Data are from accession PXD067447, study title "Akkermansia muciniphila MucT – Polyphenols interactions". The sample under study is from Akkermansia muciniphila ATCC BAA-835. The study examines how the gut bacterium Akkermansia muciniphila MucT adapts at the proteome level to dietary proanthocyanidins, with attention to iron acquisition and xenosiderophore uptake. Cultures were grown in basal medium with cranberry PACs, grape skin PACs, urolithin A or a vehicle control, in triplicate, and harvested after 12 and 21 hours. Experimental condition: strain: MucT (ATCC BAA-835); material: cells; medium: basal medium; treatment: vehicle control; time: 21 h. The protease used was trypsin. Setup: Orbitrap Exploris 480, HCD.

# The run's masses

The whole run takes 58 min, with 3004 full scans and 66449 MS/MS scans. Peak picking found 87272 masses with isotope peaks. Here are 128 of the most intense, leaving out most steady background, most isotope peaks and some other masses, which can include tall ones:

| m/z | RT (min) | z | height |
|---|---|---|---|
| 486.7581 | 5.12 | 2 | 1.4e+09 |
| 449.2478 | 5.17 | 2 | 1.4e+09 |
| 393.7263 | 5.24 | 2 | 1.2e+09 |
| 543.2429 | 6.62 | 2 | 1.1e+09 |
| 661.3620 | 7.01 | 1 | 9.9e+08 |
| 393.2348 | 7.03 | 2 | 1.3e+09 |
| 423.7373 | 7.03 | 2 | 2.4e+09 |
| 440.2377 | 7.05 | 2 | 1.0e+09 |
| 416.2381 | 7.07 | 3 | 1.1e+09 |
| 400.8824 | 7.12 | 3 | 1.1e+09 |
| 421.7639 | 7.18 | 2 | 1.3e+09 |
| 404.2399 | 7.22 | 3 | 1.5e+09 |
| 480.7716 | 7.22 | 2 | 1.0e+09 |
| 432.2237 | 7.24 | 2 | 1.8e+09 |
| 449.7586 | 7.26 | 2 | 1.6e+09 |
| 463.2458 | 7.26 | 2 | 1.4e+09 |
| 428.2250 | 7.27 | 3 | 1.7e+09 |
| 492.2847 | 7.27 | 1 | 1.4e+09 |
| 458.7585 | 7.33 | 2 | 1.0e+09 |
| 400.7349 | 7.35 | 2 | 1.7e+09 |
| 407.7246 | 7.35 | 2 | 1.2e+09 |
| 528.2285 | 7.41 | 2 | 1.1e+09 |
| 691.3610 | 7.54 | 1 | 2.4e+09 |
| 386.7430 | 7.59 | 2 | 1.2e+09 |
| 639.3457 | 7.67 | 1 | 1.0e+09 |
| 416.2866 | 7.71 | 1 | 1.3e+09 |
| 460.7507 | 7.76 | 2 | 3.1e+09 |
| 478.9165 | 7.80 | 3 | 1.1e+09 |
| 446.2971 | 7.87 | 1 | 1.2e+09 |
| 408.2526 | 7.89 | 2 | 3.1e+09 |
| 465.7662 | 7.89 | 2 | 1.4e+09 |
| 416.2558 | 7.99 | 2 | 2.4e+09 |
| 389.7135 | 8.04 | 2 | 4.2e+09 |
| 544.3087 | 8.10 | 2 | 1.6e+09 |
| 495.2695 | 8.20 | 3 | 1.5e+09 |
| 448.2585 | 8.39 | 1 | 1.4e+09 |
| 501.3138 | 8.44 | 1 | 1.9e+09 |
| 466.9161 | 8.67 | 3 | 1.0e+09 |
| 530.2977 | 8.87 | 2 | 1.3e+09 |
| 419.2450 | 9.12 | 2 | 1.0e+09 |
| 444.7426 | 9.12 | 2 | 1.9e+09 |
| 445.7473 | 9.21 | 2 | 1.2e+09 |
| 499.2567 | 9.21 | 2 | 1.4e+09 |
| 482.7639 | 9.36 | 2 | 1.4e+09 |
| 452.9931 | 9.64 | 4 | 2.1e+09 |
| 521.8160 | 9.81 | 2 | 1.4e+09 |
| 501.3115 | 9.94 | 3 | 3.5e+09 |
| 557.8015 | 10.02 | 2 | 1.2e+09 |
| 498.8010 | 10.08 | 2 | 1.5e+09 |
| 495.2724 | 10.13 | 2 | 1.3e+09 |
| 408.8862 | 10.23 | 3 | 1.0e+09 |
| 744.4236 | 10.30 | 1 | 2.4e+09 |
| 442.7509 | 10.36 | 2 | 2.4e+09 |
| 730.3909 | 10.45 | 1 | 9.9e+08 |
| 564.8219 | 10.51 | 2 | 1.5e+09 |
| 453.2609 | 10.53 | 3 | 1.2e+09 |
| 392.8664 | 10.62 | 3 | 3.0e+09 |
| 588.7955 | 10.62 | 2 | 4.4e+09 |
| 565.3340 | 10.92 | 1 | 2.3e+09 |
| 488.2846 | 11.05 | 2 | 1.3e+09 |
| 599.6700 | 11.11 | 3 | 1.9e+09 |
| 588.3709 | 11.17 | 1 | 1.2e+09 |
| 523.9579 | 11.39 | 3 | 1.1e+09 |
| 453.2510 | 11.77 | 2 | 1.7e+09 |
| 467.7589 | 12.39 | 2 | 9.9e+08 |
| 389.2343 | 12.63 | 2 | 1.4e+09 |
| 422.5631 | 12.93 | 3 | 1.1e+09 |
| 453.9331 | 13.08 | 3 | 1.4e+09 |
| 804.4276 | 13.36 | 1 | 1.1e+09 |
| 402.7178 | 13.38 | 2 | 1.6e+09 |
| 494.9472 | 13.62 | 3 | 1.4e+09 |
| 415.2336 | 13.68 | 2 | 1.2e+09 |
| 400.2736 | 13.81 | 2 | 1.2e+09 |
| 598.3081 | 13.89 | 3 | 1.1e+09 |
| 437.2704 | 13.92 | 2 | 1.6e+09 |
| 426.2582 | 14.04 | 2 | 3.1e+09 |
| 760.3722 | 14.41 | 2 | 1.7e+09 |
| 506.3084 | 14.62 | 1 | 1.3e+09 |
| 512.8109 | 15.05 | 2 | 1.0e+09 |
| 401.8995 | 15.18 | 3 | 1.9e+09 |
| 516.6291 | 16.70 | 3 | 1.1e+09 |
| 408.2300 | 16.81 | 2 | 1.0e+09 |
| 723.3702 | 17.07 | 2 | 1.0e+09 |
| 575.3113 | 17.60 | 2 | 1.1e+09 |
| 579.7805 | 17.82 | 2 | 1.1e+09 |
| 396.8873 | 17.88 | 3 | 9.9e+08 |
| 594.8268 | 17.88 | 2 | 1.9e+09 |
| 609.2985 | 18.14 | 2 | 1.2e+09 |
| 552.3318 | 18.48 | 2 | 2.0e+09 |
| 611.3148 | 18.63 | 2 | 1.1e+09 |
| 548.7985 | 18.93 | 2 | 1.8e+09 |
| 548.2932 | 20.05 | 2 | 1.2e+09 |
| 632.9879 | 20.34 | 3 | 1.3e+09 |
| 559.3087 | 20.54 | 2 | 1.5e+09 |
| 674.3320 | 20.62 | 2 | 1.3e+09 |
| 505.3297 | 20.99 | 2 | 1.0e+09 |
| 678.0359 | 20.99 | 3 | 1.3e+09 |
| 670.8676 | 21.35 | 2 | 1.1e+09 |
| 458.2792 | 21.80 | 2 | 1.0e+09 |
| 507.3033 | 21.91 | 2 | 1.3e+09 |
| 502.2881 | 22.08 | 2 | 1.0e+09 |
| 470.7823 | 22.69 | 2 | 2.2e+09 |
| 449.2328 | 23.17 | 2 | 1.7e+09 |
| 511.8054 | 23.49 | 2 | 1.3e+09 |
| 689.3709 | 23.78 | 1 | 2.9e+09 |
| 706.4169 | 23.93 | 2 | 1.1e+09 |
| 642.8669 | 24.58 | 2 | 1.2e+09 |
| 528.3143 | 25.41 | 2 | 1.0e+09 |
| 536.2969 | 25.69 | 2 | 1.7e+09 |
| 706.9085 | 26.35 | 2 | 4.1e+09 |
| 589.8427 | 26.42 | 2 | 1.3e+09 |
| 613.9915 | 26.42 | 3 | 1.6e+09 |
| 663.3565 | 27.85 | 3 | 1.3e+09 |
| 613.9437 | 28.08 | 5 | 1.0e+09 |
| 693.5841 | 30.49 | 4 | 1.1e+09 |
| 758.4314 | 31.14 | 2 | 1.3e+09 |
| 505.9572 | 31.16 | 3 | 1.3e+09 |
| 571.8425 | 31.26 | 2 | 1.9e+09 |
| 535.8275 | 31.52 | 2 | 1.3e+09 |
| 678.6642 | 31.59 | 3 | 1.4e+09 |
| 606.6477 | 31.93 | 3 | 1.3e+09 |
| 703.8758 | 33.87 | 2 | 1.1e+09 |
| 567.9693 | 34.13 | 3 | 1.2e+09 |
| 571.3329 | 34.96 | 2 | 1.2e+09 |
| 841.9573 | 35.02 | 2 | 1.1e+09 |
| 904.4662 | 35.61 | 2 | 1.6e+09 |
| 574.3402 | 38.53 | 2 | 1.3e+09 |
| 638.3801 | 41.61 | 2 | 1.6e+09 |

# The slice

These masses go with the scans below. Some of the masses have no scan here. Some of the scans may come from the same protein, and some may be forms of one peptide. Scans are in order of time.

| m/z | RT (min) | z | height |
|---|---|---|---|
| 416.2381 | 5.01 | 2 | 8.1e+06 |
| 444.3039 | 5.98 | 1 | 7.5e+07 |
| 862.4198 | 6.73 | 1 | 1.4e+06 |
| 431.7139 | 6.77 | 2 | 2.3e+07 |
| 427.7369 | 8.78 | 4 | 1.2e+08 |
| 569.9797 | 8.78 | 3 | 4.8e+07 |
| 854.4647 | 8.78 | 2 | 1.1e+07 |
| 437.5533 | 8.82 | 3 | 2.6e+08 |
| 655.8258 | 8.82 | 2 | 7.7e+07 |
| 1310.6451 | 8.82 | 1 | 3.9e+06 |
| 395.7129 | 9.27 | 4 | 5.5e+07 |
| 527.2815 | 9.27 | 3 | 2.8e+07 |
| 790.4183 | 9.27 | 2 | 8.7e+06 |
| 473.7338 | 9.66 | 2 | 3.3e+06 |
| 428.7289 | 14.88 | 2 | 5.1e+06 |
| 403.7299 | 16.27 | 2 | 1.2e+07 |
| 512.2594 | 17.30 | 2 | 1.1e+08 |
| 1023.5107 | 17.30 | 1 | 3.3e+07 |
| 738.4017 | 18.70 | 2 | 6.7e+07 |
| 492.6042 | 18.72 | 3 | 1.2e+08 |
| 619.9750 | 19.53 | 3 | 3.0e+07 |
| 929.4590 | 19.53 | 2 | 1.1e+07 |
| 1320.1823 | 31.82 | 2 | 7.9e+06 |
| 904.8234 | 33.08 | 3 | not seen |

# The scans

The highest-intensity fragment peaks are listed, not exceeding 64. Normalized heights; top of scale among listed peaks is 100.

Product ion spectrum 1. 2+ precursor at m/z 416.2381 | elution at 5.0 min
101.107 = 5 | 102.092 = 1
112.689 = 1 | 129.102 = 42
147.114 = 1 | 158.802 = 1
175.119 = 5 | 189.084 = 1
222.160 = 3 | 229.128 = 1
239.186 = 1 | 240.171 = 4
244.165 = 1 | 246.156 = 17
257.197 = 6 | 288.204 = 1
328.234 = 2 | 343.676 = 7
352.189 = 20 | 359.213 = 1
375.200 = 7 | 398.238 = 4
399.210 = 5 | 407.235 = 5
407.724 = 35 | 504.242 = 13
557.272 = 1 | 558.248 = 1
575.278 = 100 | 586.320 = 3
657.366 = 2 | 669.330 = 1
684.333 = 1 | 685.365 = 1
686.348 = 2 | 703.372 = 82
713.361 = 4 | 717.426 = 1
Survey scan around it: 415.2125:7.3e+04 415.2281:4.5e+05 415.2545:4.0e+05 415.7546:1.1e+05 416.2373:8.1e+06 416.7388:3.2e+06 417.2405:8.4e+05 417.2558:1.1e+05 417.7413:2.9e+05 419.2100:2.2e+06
Matched peaks: {"a1": 101.107, "y1": 175.119, "y2-NH3": 229.128, "b2-H2O": 239.186, "b2-NH3": 240.171, "y2": 246.156, "b2": 257.197, "b3": 328.234, "y6-NH3++": 343.676, "y6++": 352.189, "y3": 375.200, "prec-H2O++": 407.235, "prec-NH3++": 407.724, "y4": 504.242, "y5-H2O": 557.272, "y5-NH3": 558.248, "y5": 575.278, "b5": 586.320, "y6-H2O": 685.365, "y6-NH3": 686.348, "y6": 703.372}
Possible identities:
1. KKAEEAR, probability 99%

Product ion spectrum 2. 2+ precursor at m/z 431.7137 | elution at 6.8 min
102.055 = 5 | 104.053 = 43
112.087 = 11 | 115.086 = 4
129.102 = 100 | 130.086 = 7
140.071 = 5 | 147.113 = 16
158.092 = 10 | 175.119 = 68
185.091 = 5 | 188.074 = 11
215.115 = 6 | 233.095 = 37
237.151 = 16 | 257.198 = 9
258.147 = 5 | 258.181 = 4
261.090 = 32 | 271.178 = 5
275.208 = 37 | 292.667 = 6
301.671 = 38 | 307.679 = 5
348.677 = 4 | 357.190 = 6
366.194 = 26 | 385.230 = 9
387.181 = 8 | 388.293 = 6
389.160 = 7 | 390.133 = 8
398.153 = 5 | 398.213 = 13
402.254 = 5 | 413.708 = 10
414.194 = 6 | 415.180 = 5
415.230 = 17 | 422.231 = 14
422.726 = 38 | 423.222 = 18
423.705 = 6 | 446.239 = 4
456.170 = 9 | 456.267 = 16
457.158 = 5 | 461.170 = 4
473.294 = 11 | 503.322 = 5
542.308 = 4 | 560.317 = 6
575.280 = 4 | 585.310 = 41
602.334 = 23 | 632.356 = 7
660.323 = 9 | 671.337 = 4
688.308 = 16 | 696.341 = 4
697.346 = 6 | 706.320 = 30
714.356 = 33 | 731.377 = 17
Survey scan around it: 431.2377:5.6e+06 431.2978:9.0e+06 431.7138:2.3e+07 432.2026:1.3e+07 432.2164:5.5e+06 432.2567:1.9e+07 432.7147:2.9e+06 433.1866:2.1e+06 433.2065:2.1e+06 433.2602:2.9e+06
Matched peaks: {"imm(E)": 102.055, "imm(M)": 104.053, "imm(R-NH3)": 112.087, "y1-NH3": 158.092, "y1": 175.119, "a2": 233.095, "y4++": 237.151, "b2": 261.090, "y5-H2O++": 292.667, "y5++": 301.671, "y6-H2O++": 357.190, "y6++": 366.194, "y3-NH3": 385.230, "b3": 390.133, "y3": 402.254, "y4-NH3": 456.267, "b4": 461.170, "y4": 473.294, "y5-NH3": 585.310, "y5": 602.334, "b6": 688.308, "y6-NH3": 714.356, "y6": 731.377}
Possible identities:
1. MEEAARR, probability 99%

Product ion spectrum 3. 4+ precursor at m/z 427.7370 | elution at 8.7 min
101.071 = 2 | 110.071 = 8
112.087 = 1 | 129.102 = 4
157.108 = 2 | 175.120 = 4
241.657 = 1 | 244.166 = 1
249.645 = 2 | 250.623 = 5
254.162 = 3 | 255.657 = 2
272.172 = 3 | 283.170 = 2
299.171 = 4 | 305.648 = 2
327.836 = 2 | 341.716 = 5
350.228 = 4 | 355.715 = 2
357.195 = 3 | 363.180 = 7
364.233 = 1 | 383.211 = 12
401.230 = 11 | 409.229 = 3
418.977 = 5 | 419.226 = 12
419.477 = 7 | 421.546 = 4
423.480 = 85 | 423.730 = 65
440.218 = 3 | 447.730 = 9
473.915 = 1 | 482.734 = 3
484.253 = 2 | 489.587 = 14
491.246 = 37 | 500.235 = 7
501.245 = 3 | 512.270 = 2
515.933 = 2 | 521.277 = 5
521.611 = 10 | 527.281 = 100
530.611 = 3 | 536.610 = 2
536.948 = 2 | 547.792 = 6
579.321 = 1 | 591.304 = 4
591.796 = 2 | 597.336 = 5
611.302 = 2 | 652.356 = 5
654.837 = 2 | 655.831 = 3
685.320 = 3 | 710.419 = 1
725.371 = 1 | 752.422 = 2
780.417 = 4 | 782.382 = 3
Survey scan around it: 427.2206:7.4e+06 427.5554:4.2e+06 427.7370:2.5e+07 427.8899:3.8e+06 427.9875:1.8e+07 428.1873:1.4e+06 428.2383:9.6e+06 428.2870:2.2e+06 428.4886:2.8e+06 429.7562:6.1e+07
Matched peaks: {"imm(H)": 110.071, "imm(R-NH3)": 112.087, "y1-H2O": 157.108, "y1": 175.120, "b4-NH3++": 255.657, "y2": 272.172, "y4++": 283.170, "b5-NH3++": 299.171, "y8+++": 327.836, "b6-NH3++": 355.715, "b6++": 364.233, "y6++": 383.211, "y3": 409.229, "prec-NH3++++": 423.480, "prec-NH3++++ M+1": 423.730, "y7++": 447.730, "y8-NH3++": 482.734, "y12+++": 489.587, "y8++": 491.246, "y13+++": 527.281, "y9++": 547.792, "y10++": 591.304, "b5-NH3": 597.336, "y11++": 655.831, "b6-NH3": 710.419, "y12-NH3++": 725.371}
Possible identities:
1. KIRESLSEAERHPR, probability 99%
Another precursor seems to contribute: RPFPPGQHGMR, 3+, precursor 427.22. Ions: b2 254.162, y3 363.180, b3 401.230, b6 652.356, y6 685.320, b7 780.417

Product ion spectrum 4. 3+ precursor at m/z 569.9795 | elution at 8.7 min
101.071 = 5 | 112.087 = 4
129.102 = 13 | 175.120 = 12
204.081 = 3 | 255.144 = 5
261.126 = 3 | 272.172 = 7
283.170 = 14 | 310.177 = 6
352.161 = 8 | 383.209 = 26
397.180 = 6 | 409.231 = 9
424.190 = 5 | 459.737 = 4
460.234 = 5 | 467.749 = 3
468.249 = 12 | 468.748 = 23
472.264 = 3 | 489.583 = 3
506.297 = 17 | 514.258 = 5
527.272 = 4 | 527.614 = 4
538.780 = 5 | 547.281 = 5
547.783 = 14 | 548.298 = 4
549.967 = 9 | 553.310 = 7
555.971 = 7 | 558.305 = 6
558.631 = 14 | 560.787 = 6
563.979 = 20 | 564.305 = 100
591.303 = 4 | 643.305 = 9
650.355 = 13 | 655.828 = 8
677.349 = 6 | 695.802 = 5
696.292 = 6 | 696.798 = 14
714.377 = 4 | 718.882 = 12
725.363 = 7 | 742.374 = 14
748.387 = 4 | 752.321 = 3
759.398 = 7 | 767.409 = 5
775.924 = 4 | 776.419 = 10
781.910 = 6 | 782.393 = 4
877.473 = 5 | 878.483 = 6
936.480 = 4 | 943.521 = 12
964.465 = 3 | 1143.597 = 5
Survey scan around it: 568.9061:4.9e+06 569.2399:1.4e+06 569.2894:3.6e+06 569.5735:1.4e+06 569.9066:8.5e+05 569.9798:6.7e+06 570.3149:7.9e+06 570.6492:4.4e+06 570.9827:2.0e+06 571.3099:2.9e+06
Same neutral mass as scan 3, in a different charge state and at about the same time. The peaks in common include scan 3's y2, y3, y4++, y6++, y9++, y10++, y11++ and y12+++.
Matched peaks: {"imm(R-NH3)": 112.087, "y1": 175.120, "y2-NH3": 255.144, "y2": 272.172, "y4++": 283.170, "y6++": 383.209, "y3": 409.231, "b8++": 472.264, "y12+++": 489.583, "y9-H2O++": 538.780, "y9++": 547.783, "prec-H2O+++": 563.979, "prec-NH3+++": 564.305, "y10++": 591.303, "b11++": 650.355, "y11++": 655.828, "y5-NH3": 677.349, "b12++": 718.882, "y12-NH3++": 725.363, "y6-NH3": 748.387, "b13++": 767.409, "y13-NH3++": 781.910, "b8": 943.521, "y8-NH3": 964.465, "b10": 1143.597}
Possible identities:
1. KIRESLSEAERHPR, probability 99%

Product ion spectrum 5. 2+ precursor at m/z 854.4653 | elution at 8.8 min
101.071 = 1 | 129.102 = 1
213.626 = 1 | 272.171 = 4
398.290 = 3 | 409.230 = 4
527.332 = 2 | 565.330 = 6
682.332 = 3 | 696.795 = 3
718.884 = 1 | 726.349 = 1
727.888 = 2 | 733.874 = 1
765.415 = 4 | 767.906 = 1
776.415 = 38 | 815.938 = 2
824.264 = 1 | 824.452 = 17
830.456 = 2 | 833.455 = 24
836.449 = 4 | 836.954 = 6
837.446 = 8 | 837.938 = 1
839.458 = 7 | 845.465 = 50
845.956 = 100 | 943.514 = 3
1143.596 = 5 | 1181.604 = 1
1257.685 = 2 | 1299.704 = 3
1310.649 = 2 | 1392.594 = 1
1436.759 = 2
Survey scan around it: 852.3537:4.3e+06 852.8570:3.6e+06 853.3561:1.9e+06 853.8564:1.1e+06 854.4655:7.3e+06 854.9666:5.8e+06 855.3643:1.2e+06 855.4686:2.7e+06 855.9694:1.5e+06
Same neutral mass as scan 4, in a different charge state and at about the same time. Shared peaks include scan 4's b8, b10, b12++, y2 and y3.
Matched peaks: {"y2": 272.171, "b3": 398.290, "y3": 409.230, "b4": 527.332, "y4": 565.330, "b12++": 718.884, "y12++": 733.874, "y6": 765.415, "prec-H2O++": 845.465, "prec-NH3++": 845.956, "b8": 943.514, "b10": 1143.596, "y10": 1181.604, "b11": 1299.704, "y11": 1310.649, "b12": 1436.759}
Possible identities:
1. KIRESLSEAERHPR, probability 99%

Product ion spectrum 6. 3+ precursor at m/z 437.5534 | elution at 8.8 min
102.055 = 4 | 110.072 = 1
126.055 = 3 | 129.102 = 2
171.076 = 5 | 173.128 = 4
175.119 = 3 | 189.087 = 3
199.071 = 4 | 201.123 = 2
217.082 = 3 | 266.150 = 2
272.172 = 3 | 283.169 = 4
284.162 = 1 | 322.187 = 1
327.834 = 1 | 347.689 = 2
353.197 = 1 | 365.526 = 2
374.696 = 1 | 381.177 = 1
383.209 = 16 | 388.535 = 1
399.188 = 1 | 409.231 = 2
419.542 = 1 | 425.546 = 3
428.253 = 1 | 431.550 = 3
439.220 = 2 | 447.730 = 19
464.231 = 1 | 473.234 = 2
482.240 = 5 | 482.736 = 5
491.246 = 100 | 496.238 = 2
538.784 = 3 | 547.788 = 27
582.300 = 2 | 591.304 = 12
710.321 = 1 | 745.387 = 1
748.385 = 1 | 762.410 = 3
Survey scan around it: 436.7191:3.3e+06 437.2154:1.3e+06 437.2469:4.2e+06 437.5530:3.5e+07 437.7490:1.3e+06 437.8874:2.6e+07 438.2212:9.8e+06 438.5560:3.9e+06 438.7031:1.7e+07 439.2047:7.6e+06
Against scan 4, the neutral mass is about 397.28 Da lighter. Shared peaks include that scan's y1, y2, y3, y4++, y6++, y9++ and y10++.
Matched peaks: {"a1": 102.055, "imm(H)": 110.072, "int(SL-CO)": 173.128, "y1": 175.119, "a2": 189.087, "b2-H2O": 199.071, "int(SL)": 201.123, "b2": 217.082, "y2": 272.172, "y4++": 283.169, "y8+++": 327.834, "y5++": 347.689, "y9+++": 365.526, "y6-NH3++": 374.696, "y6++": 383.209, "b4-H2O": 399.188, "y3": 409.231, "prec-H2O+++": 431.550, "y7-NH3++": 439.220, "y7++": 447.730, "y8-H2O++": 482.240, "y8-NH3++": 482.736, "y8++": 491.246, "y9-H2O++": 538.784, "y9++": 547.788, "y10-H2O++": 582.300, "y10++": 591.304, "y6-NH3": 748.385}
Possible identities:
1. ESLSEAERHPR, probability 99%

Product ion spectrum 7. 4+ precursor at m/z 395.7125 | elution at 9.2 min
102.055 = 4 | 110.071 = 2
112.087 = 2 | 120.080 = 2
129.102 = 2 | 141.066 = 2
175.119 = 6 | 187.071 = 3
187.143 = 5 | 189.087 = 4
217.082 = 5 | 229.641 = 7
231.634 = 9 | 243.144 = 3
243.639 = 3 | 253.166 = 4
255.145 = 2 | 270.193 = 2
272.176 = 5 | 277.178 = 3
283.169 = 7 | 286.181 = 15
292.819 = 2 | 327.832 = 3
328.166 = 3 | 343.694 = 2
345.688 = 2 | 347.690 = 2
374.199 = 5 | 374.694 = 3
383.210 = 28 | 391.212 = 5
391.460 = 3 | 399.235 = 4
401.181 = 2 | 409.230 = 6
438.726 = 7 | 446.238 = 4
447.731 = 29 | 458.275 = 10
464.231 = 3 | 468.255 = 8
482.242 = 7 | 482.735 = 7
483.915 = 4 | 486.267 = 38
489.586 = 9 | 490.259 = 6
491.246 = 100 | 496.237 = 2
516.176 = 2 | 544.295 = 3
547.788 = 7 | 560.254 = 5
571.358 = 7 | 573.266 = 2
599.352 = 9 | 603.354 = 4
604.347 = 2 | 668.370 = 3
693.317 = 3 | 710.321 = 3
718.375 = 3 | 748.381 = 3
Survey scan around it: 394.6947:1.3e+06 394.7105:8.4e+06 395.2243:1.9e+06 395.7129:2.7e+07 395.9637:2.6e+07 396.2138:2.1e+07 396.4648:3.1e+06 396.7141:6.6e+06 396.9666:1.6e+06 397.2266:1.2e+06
Against scan 5, the neutral mass is about 128.10 Da lighter. Shared peaks include that scan's y2 and y3. Moved by the same mass: that scan's b3 to 270.193 (b2 here), b4 to 399.235 (b3 here).
Matched peaks: {"imm(E)": 102.055, "imm(H)": 110.071, "imm(R-NH3)": 112.087, "y1": 175.119, "int(ES-CO)": 189.087, "int(ES)": 217.082, "b4++": 243.639, "b2-NH3": 253.166, "y2-NH3": 255.145, "b2": 270.193, "y2": 272.176, "y4++": 283.169, "y8+++": 327.832, "y8+++ M+1": 328.166, "b6++": 343.694, "y5++": 347.690, "y6-H2O++": 374.199, "y6-NH3++": 374.694, "y6++": 383.210, "b10+++": 391.212, "prec-NH3++++": 391.460, "b3": 399.235, "y3": 409.230, "y7-H2O++": 438.726, "y7++": 447.731, "a4": 458.275, "b4-H2O": 468.255, "y8-H2O++": 482.242, "y8-NH3++": 482.735, "b4": 486.267, "y12+++": 489.586, "y8++": 491.246, "y9++": 547.788, "a5": 571.358, "b5": 599.352, "b6-H2O": 668.370, "y6-NH3": 748.381}
Possible identities:
1. IRESLSEAERHPR, probability 99%

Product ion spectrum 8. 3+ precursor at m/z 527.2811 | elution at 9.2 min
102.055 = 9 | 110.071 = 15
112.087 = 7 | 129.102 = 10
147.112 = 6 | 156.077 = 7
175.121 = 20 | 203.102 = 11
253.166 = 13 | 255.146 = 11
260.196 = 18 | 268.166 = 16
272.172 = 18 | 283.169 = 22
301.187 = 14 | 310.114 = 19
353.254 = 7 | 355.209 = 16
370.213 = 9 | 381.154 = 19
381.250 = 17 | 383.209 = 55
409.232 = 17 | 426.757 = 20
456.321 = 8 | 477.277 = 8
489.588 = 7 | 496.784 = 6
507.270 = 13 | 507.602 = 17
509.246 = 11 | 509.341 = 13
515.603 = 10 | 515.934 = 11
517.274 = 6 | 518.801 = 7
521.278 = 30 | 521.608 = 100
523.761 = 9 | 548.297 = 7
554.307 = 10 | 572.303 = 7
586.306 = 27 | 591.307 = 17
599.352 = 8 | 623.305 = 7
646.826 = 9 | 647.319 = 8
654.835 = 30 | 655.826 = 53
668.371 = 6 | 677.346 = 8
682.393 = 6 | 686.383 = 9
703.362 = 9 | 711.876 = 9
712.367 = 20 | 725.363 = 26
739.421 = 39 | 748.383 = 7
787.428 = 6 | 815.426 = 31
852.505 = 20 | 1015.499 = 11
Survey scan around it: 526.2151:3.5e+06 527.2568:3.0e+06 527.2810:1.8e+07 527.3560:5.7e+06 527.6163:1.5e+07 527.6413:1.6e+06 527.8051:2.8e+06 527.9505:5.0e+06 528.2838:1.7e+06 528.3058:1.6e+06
The same neutral mass as scan 7, at another charge and at about the same time. Shared peaks include scan 7's b5, y1, y2, y3, y4++, y6++ and y12+++.
Matched peaks: {"imm(E)": 102.055, "imm(H)": 110.071, "imm(R-NH3)": 112.087, "y1": 175.121, "b2-NH3": 253.166, "y2-NH3": 255.146, "y2": 272.172, "y4++": 283.169, "y6++": 383.209, "y3": 409.232, "y12+++": 489.588, "prec-H2O+++": 521.278, "prec-NH3+++": 521.608, "b10++": 586.306, "y10++": 591.307, "b5": 599.352, "y11-H2O++": 646.826, "y11-NH3++": 647.319, "b11++": 654.835, "y11++": 655.826, "b6-H2O": 668.371, "y5-NH3": 677.346, "b6": 686.383, "b12++": 703.362, "y12-NH3++": 725.363, "y6-NH3": 748.383, "a7": 787.428, "b7": 815.426, "b9": 1015.499}
Possible identities:
1. IRESLSEAERHPR, probability 99%

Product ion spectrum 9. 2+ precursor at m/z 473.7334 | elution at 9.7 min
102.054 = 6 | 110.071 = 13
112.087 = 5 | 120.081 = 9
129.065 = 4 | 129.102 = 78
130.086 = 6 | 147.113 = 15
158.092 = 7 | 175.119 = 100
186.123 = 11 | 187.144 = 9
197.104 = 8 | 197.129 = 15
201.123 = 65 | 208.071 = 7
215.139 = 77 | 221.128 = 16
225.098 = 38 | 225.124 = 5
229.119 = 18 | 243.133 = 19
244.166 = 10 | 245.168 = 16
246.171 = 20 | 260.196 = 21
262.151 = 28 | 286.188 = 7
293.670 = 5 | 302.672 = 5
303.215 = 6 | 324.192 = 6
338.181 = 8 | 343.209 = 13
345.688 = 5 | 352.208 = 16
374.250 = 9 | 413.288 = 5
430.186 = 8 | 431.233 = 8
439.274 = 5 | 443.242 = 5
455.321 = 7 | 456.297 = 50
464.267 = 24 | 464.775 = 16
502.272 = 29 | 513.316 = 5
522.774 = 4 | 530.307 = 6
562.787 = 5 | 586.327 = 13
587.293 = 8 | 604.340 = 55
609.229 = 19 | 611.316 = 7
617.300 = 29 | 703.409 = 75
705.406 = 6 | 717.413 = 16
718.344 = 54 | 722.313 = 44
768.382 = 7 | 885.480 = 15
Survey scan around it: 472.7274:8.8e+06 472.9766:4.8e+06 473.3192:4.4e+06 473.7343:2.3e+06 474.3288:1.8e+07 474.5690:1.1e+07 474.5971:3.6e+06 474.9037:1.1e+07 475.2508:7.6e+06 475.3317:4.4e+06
Matched peaks: {"imm(R-NH3)": 112.087, "y1-NH3": 158.092, "y1": 175.119, "a2": 201.123, "b2": 229.119, "y3": 431.233, "y4": 502.272, "y5": 617.300, "y6": 718.344}
Possible identities:
1. DLTDAQQR, probability 99%

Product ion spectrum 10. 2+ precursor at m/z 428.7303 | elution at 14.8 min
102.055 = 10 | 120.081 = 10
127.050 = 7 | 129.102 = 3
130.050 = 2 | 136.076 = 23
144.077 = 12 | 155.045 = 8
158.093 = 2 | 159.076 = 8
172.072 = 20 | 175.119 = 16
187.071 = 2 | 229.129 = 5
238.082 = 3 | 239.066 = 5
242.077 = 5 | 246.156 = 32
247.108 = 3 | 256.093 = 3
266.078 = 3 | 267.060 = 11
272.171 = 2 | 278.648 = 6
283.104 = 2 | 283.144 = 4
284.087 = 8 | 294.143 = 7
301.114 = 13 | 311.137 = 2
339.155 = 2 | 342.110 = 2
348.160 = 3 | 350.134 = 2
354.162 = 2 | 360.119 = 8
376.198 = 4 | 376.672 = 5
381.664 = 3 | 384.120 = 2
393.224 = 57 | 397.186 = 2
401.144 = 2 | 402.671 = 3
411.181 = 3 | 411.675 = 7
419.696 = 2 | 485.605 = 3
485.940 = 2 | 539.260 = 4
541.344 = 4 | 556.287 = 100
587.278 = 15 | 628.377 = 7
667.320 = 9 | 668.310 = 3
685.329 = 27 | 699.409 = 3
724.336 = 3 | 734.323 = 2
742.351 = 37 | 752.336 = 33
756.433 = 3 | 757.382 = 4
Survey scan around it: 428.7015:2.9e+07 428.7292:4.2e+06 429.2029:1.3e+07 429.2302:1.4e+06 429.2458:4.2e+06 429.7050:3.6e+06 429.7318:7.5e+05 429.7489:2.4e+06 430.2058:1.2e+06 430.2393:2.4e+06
Matched peaks: {"imm(E)": 102.055, "a2": 129.102, "y1-NH3": 158.093, "y1": 175.119, "y2-NH3": 229.129, "y2": 246.156, "y5++": 294.143, "y5": 587.278, "y7": 757.382}
Possible identities:
1. VGLPEDAR, probability 90%
Another precursor seems to contribute: NGEYFAR, 2+, precursor 428.70. Ions: b2 172.072, b3 301.114, y3 393.224, y4 556.287, y5 685.329, y6 742.351

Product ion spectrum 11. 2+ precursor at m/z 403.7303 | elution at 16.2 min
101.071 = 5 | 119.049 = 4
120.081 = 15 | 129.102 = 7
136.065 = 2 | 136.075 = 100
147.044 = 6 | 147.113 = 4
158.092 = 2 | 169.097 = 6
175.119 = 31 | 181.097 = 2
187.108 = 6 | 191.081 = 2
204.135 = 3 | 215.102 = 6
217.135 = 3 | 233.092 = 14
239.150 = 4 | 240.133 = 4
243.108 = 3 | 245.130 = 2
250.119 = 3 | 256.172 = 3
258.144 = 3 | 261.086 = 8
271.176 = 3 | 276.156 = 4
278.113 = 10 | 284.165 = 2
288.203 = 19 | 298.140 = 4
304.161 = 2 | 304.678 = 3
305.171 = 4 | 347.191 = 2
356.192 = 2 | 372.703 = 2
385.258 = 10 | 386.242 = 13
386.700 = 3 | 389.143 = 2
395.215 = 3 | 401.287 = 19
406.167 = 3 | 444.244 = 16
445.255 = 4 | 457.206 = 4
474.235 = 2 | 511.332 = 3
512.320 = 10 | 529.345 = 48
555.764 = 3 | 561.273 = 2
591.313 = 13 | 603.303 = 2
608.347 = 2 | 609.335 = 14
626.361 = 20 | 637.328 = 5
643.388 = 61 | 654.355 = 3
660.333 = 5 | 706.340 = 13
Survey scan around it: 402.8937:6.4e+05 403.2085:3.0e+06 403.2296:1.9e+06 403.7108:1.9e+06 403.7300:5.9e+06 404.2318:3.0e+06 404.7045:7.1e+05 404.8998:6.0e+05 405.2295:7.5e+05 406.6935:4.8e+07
Matched peaks: {"imm(Y)": 136.075, "y1-NH3": 158.092, "y1": 175.119, "a2": 250.119, "b2-NH3": 261.086, "y2-NH3": 271.176, "b2": 278.113, "y2": 288.203, "b4-NH3": 389.143, "prec-NH3++": 395.215, "y3": 401.287, "y5-NH3": 512.320, "y5": 529.345}
Possible identities:
1. NYGALLR, probability 85%
2. YNGALLR, probability 10%
The peaks leave doubt about the order of one residue pair.
Another precursor seems to contribute: VDFPAEK, 2+, precursor 403.21. Ions: y1 147.113, b2 215.102, y2 276.156, y3 347.191, y4 444.244, y5 591.313, y6 706.340

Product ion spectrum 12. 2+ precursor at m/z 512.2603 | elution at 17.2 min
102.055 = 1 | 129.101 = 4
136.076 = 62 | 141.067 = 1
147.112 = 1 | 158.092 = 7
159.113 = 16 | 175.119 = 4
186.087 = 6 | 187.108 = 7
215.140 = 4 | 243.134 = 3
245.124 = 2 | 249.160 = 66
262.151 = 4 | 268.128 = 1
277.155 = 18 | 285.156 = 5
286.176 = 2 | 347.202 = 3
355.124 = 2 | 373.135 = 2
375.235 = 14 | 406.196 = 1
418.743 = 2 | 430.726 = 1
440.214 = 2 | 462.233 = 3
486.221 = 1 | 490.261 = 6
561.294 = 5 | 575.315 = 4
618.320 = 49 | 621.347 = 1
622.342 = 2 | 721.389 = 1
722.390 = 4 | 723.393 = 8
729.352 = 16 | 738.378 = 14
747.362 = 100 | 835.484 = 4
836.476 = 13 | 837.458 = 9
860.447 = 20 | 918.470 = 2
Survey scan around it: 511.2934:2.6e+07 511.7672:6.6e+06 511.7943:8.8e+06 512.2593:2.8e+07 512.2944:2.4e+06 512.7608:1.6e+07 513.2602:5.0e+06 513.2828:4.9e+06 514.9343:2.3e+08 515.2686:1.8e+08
Matched peaks: {"imm(E)": 102.055, "imm(Y)": 136.076, "y1-NH3": 158.092, "y1": 175.119, "int(LE-CO)": 215.140, "int(LE)": 243.134, "y2-NH3": 245.124, "a2": 249.160, "y2": 262.151, "b2": 277.155, "int(EGAD)": 373.135, "y3": 375.235, "b3": 406.196, "y8++": 430.726, "y4": 490.261, "y5": 561.294, "y6": 618.320, "y7-H2O": 729.352, "y7": 747.362, "y8": 860.447}
Possible identities:
1. YLEGADISR, probability 99%

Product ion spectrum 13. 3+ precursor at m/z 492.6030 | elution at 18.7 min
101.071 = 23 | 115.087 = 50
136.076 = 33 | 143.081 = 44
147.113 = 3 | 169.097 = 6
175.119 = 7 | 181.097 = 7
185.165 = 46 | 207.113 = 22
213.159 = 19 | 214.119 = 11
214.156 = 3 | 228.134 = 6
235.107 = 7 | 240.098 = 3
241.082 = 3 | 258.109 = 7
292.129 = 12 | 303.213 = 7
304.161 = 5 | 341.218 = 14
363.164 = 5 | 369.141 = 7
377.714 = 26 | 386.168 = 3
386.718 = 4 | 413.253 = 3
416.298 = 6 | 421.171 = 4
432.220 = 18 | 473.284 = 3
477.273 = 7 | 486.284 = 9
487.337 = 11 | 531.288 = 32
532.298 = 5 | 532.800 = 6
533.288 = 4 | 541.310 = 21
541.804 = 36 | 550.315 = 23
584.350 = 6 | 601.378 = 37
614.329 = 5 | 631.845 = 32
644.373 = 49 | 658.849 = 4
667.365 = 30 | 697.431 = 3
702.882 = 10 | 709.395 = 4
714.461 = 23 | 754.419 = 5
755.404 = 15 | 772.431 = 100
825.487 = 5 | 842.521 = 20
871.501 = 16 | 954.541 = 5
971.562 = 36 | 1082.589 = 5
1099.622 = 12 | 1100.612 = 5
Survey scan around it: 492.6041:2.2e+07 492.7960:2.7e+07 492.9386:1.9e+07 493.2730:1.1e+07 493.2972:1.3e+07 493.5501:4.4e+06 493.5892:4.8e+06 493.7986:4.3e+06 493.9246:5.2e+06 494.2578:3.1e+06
Matched peaks: {"imm(Q)": 101.071, "a2": 115.087, "imm(Y)": 136.076, "b2": 143.081, "y1": 147.113, "int(AY-CO)": 207.113, "b3": 214.119, "int(IN)": 228.134, "int(AY)": 235.107, "int(QE-H2O)": 240.098, "int(QE)": 258.109, "int(YQ)": 292.129, "y2": 303.213, "int(AYQ)": 363.164, "int(QEQ)": 386.168, "y7-NH3++": 413.253, "y3": 416.298, "int(YQE)": 421.171, "y8++": 486.284, "y4": 487.337, "y9-H2O++": 541.310, "y9-NH3++": 541.804, "y9++": 550.315, "y5-NH3": 584.350, "y5": 601.378, "y10++": 631.845, "y11-NH3++": 658.849, "y11++": 667.365, "y6-NH3": 697.431, "y12++": 702.882, "y6": 714.461, "y7-NH3": 825.487, "y7": 842.521, "y8-NH3": 954.541, "y8": 971.562, "y9-NH3": 1082.589, "y9": 1099.622}
Possible identities:
1. AAAYQEQINAIRK, probability 99%
Another precursor seems to contribute: IVQLVQER, 2+, precursor 492.80. Ions: y1 175.119, b2 213.159, y2 304.161, b3 341.218, y3 432.220, y4 531.288, y5 644.373, y6 772.431, y7 871.501

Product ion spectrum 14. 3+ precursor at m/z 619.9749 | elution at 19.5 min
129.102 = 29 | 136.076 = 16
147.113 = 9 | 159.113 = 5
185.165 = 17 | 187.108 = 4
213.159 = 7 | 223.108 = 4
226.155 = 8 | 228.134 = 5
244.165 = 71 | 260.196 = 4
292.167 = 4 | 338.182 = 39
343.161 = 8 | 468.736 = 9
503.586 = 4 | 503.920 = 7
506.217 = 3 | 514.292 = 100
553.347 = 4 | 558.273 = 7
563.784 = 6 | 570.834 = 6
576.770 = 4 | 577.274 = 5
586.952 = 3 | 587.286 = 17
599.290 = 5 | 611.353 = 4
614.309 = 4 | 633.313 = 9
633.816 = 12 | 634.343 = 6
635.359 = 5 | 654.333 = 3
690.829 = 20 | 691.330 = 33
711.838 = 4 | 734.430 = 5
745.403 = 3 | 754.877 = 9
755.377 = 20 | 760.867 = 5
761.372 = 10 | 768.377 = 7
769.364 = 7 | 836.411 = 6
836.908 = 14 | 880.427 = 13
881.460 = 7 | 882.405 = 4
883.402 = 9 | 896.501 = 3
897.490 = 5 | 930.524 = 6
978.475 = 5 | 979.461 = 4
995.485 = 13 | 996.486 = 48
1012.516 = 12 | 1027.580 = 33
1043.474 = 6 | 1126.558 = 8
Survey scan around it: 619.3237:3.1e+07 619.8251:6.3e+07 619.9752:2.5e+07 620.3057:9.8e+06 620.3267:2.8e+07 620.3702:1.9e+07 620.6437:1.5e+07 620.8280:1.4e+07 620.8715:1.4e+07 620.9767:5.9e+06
Matched peaks: {"imm(Y)": 136.076, "a2": 159.113, "b2": 187.108, "y2": 338.182, "y7++": 468.736, "y12+++": 503.586, "y9++": 576.770, "y9++ M+1": 577.274, "y14+++": 586.952, "y10++": 633.313, "y10++ M+1": 633.816, "y11++": 690.829, "y11++ M+1": 691.330, "y12++": 754.877, "b13++": 760.867, "y13++": 836.411}
Possible identities:
1. VSYKDLTDAQQRDYR, probability 99%

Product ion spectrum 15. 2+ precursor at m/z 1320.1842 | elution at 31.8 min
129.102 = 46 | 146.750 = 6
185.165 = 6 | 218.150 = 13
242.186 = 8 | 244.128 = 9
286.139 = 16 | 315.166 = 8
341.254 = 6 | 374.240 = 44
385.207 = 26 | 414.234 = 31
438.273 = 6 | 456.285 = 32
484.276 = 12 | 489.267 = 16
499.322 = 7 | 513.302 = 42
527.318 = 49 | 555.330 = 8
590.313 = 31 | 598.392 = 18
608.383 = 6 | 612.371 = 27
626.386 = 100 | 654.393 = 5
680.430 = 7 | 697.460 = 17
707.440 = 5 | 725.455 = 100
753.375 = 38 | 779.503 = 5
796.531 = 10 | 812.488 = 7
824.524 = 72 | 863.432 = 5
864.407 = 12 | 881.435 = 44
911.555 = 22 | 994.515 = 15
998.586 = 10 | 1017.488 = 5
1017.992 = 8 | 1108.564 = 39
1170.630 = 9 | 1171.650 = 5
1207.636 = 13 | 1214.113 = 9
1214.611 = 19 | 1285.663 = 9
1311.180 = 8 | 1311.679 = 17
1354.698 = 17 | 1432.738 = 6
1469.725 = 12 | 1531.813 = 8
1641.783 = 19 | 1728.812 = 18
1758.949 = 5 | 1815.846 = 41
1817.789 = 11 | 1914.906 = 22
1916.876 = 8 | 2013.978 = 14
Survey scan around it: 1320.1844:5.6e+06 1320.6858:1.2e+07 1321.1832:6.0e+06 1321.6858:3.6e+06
Matched peaks: {"y1-H2O": 129.102, "a2": 185.165, "y2": 218.150, "int(LK)": 242.186, "int(KD)": 244.128, "int(DAV)": 286.139, "int(KDA)": 315.166, "b3": 341.254, "y4": 374.240, "int(DAVV)": 385.207, "int(KDAV)": 414.234, "b4-H2O": 438.273, "b4": 456.285, "y5": 489.267, "a5": 499.322, "b5": 527.318, "y6": 590.313, "a6": 598.392, "b6": 626.386, "a7": 697.460, "b7-H2O": 707.440, "b7": 725.455, "y7": 753.375, "a8": 796.531, "b8": 824.524, "y8-H2O": 863.432, "y8-NH3": 864.407, "y8": 881.435, "b9": 911.555, "y9": 994.515, "b10": 998.586, "y10": 1108.564, "b12": 1170.630, "y11": 1207.636, "y23++": 1214.113, "y23++ M+1": 1214.611, "b13": 1285.663, "prec-H2O++": 1311.180, "prec-NH3++": 1311.679, "y12": 1354.698, "b14": 1432.738, "y13": 1469.725, "b15": 1531.813, "y15": 1641.783, "y16": 1728.812, "y17": 1815.846, "y18": 1914.906, "y19": 2013.978}
Possible identities:
1. VLKDAVVVSSGDDFVNIQYTDGVAK, probability 99%

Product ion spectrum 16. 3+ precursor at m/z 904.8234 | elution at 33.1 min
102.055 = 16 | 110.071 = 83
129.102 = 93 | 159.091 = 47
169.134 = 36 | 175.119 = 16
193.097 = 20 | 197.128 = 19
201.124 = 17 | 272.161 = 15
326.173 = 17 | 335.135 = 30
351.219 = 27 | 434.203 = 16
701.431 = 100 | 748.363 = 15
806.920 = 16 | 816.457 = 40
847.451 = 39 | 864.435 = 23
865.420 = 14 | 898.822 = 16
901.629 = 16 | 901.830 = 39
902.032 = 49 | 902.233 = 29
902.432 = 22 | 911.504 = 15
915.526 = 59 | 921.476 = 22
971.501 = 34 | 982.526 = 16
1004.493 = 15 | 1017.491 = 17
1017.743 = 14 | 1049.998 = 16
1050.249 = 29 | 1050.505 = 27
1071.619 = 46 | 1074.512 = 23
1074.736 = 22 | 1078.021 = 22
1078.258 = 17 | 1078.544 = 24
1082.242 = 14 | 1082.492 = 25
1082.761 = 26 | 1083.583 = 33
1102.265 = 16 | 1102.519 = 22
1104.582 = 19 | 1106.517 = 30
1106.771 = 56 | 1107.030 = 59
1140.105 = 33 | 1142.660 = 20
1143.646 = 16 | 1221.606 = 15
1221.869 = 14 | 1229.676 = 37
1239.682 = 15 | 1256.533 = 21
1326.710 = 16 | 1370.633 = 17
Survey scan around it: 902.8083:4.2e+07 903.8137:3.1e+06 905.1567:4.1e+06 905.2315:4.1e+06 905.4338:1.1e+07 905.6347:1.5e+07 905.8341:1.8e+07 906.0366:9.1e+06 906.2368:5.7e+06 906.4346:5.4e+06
Matched peaks: {"imm(H)": 110.071, "y1": 175.119, "b3": 272.161, "y17++": 806.920, "y18++": 864.435, "prec-H2O+++": 898.822, "y8": 911.504, "y20++": 971.501, "y10": 1083.583, "y12": 1239.682, "y13": 1326.710}
Possible identities:
1. IASLTATLTLDGGTASGVTASGHQILTR, probability 90%

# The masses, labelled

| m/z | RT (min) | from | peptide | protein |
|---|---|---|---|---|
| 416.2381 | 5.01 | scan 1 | KKAEEAR | Uncharacterized protein (B2UKX5) |
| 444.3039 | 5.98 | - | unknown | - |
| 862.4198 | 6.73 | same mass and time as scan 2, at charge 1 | MEEAARR | Uncharacterized protein (B2UKX5) |
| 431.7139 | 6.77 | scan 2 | MEEAARR | Uncharacterized protein (B2UKX5) |
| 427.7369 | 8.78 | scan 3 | KIRESLSEAERHPR | Uncharacterized protein (B2UKX5) |
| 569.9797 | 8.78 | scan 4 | KIRESLSEAERHPR | Uncharacterized protein (B2UKX5) |
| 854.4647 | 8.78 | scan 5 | KIRESLSEAERHPR | Uncharacterized protein (B2UKX5) |
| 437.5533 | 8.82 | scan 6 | ESLSEAERHPR | Uncharacterized protein (B2UKX5) |
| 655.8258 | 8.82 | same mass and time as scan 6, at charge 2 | ESLSEAERHPR | Uncharacterized protein (B2UKX5) |
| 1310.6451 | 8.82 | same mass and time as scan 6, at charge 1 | ESLSEAERHPR | Uncharacterized protein (B2UKX5) |
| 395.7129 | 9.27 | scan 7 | IRESLSEAERHPR | Uncharacterized protein (B2UKX5) |
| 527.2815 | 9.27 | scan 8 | IRESLSEAERHPR | Uncharacterized protein (B2UKX5) |
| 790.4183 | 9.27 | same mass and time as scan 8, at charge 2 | IRESLSEAERHPR | Uncharacterized protein (B2UKX5) |
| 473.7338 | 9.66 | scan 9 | DLTDAQQR | Uncharacterized protein (B2UKX5) |
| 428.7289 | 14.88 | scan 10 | VGLPEDAR | Uncharacterized protein (B2UKX5) |
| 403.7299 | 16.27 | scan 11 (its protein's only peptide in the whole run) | NYGALLR | Glycosyl transferase family 1 domain-containing protein (A0A2N8HD49) (rests on one peptide) |
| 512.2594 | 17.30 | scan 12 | YLEGADISR | Uncharacterized protein (B2UKX5) |
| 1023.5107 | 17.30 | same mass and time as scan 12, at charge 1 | YLEGADISR | Uncharacterized protein (B2UKX5) |
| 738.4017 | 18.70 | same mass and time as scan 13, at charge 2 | AAAYQEQINAIRK | Uncharacterized protein (B2UKX5) |
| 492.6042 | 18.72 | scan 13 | AAAYQEQINAIRK | Uncharacterized protein (B2UKX5) |
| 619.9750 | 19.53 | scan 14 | VSYKDLTDAQQRDYR | Uncharacterized protein (B2UKX5) |
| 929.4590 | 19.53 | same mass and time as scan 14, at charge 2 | VSYKDLTDAQQRDYR | Uncharacterized protein (B2UKX5) |
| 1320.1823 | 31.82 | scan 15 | VLKDAVVVSSGDDFVNIQYTDGVAK | Uncharacterized protein (B2UKX5) |
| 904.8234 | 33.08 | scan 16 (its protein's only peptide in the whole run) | IASLTATLTLDGGTASGVTASGHQILTR | PEP-CTERM sorting domain-containing protein (B2UKN4) (rests on one peptide) |

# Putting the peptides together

- Scans 1, 2, 3, 4, 5, 6, 7, 8, 9, 10, 12, 13, 14 and 15: 11 peptides of Uncharacterized protein (Amuc_1426, B2UKX5). These scans cover residues 29-68, 83-96, 105-127, 155-162 and 168-180 of its 277 residues.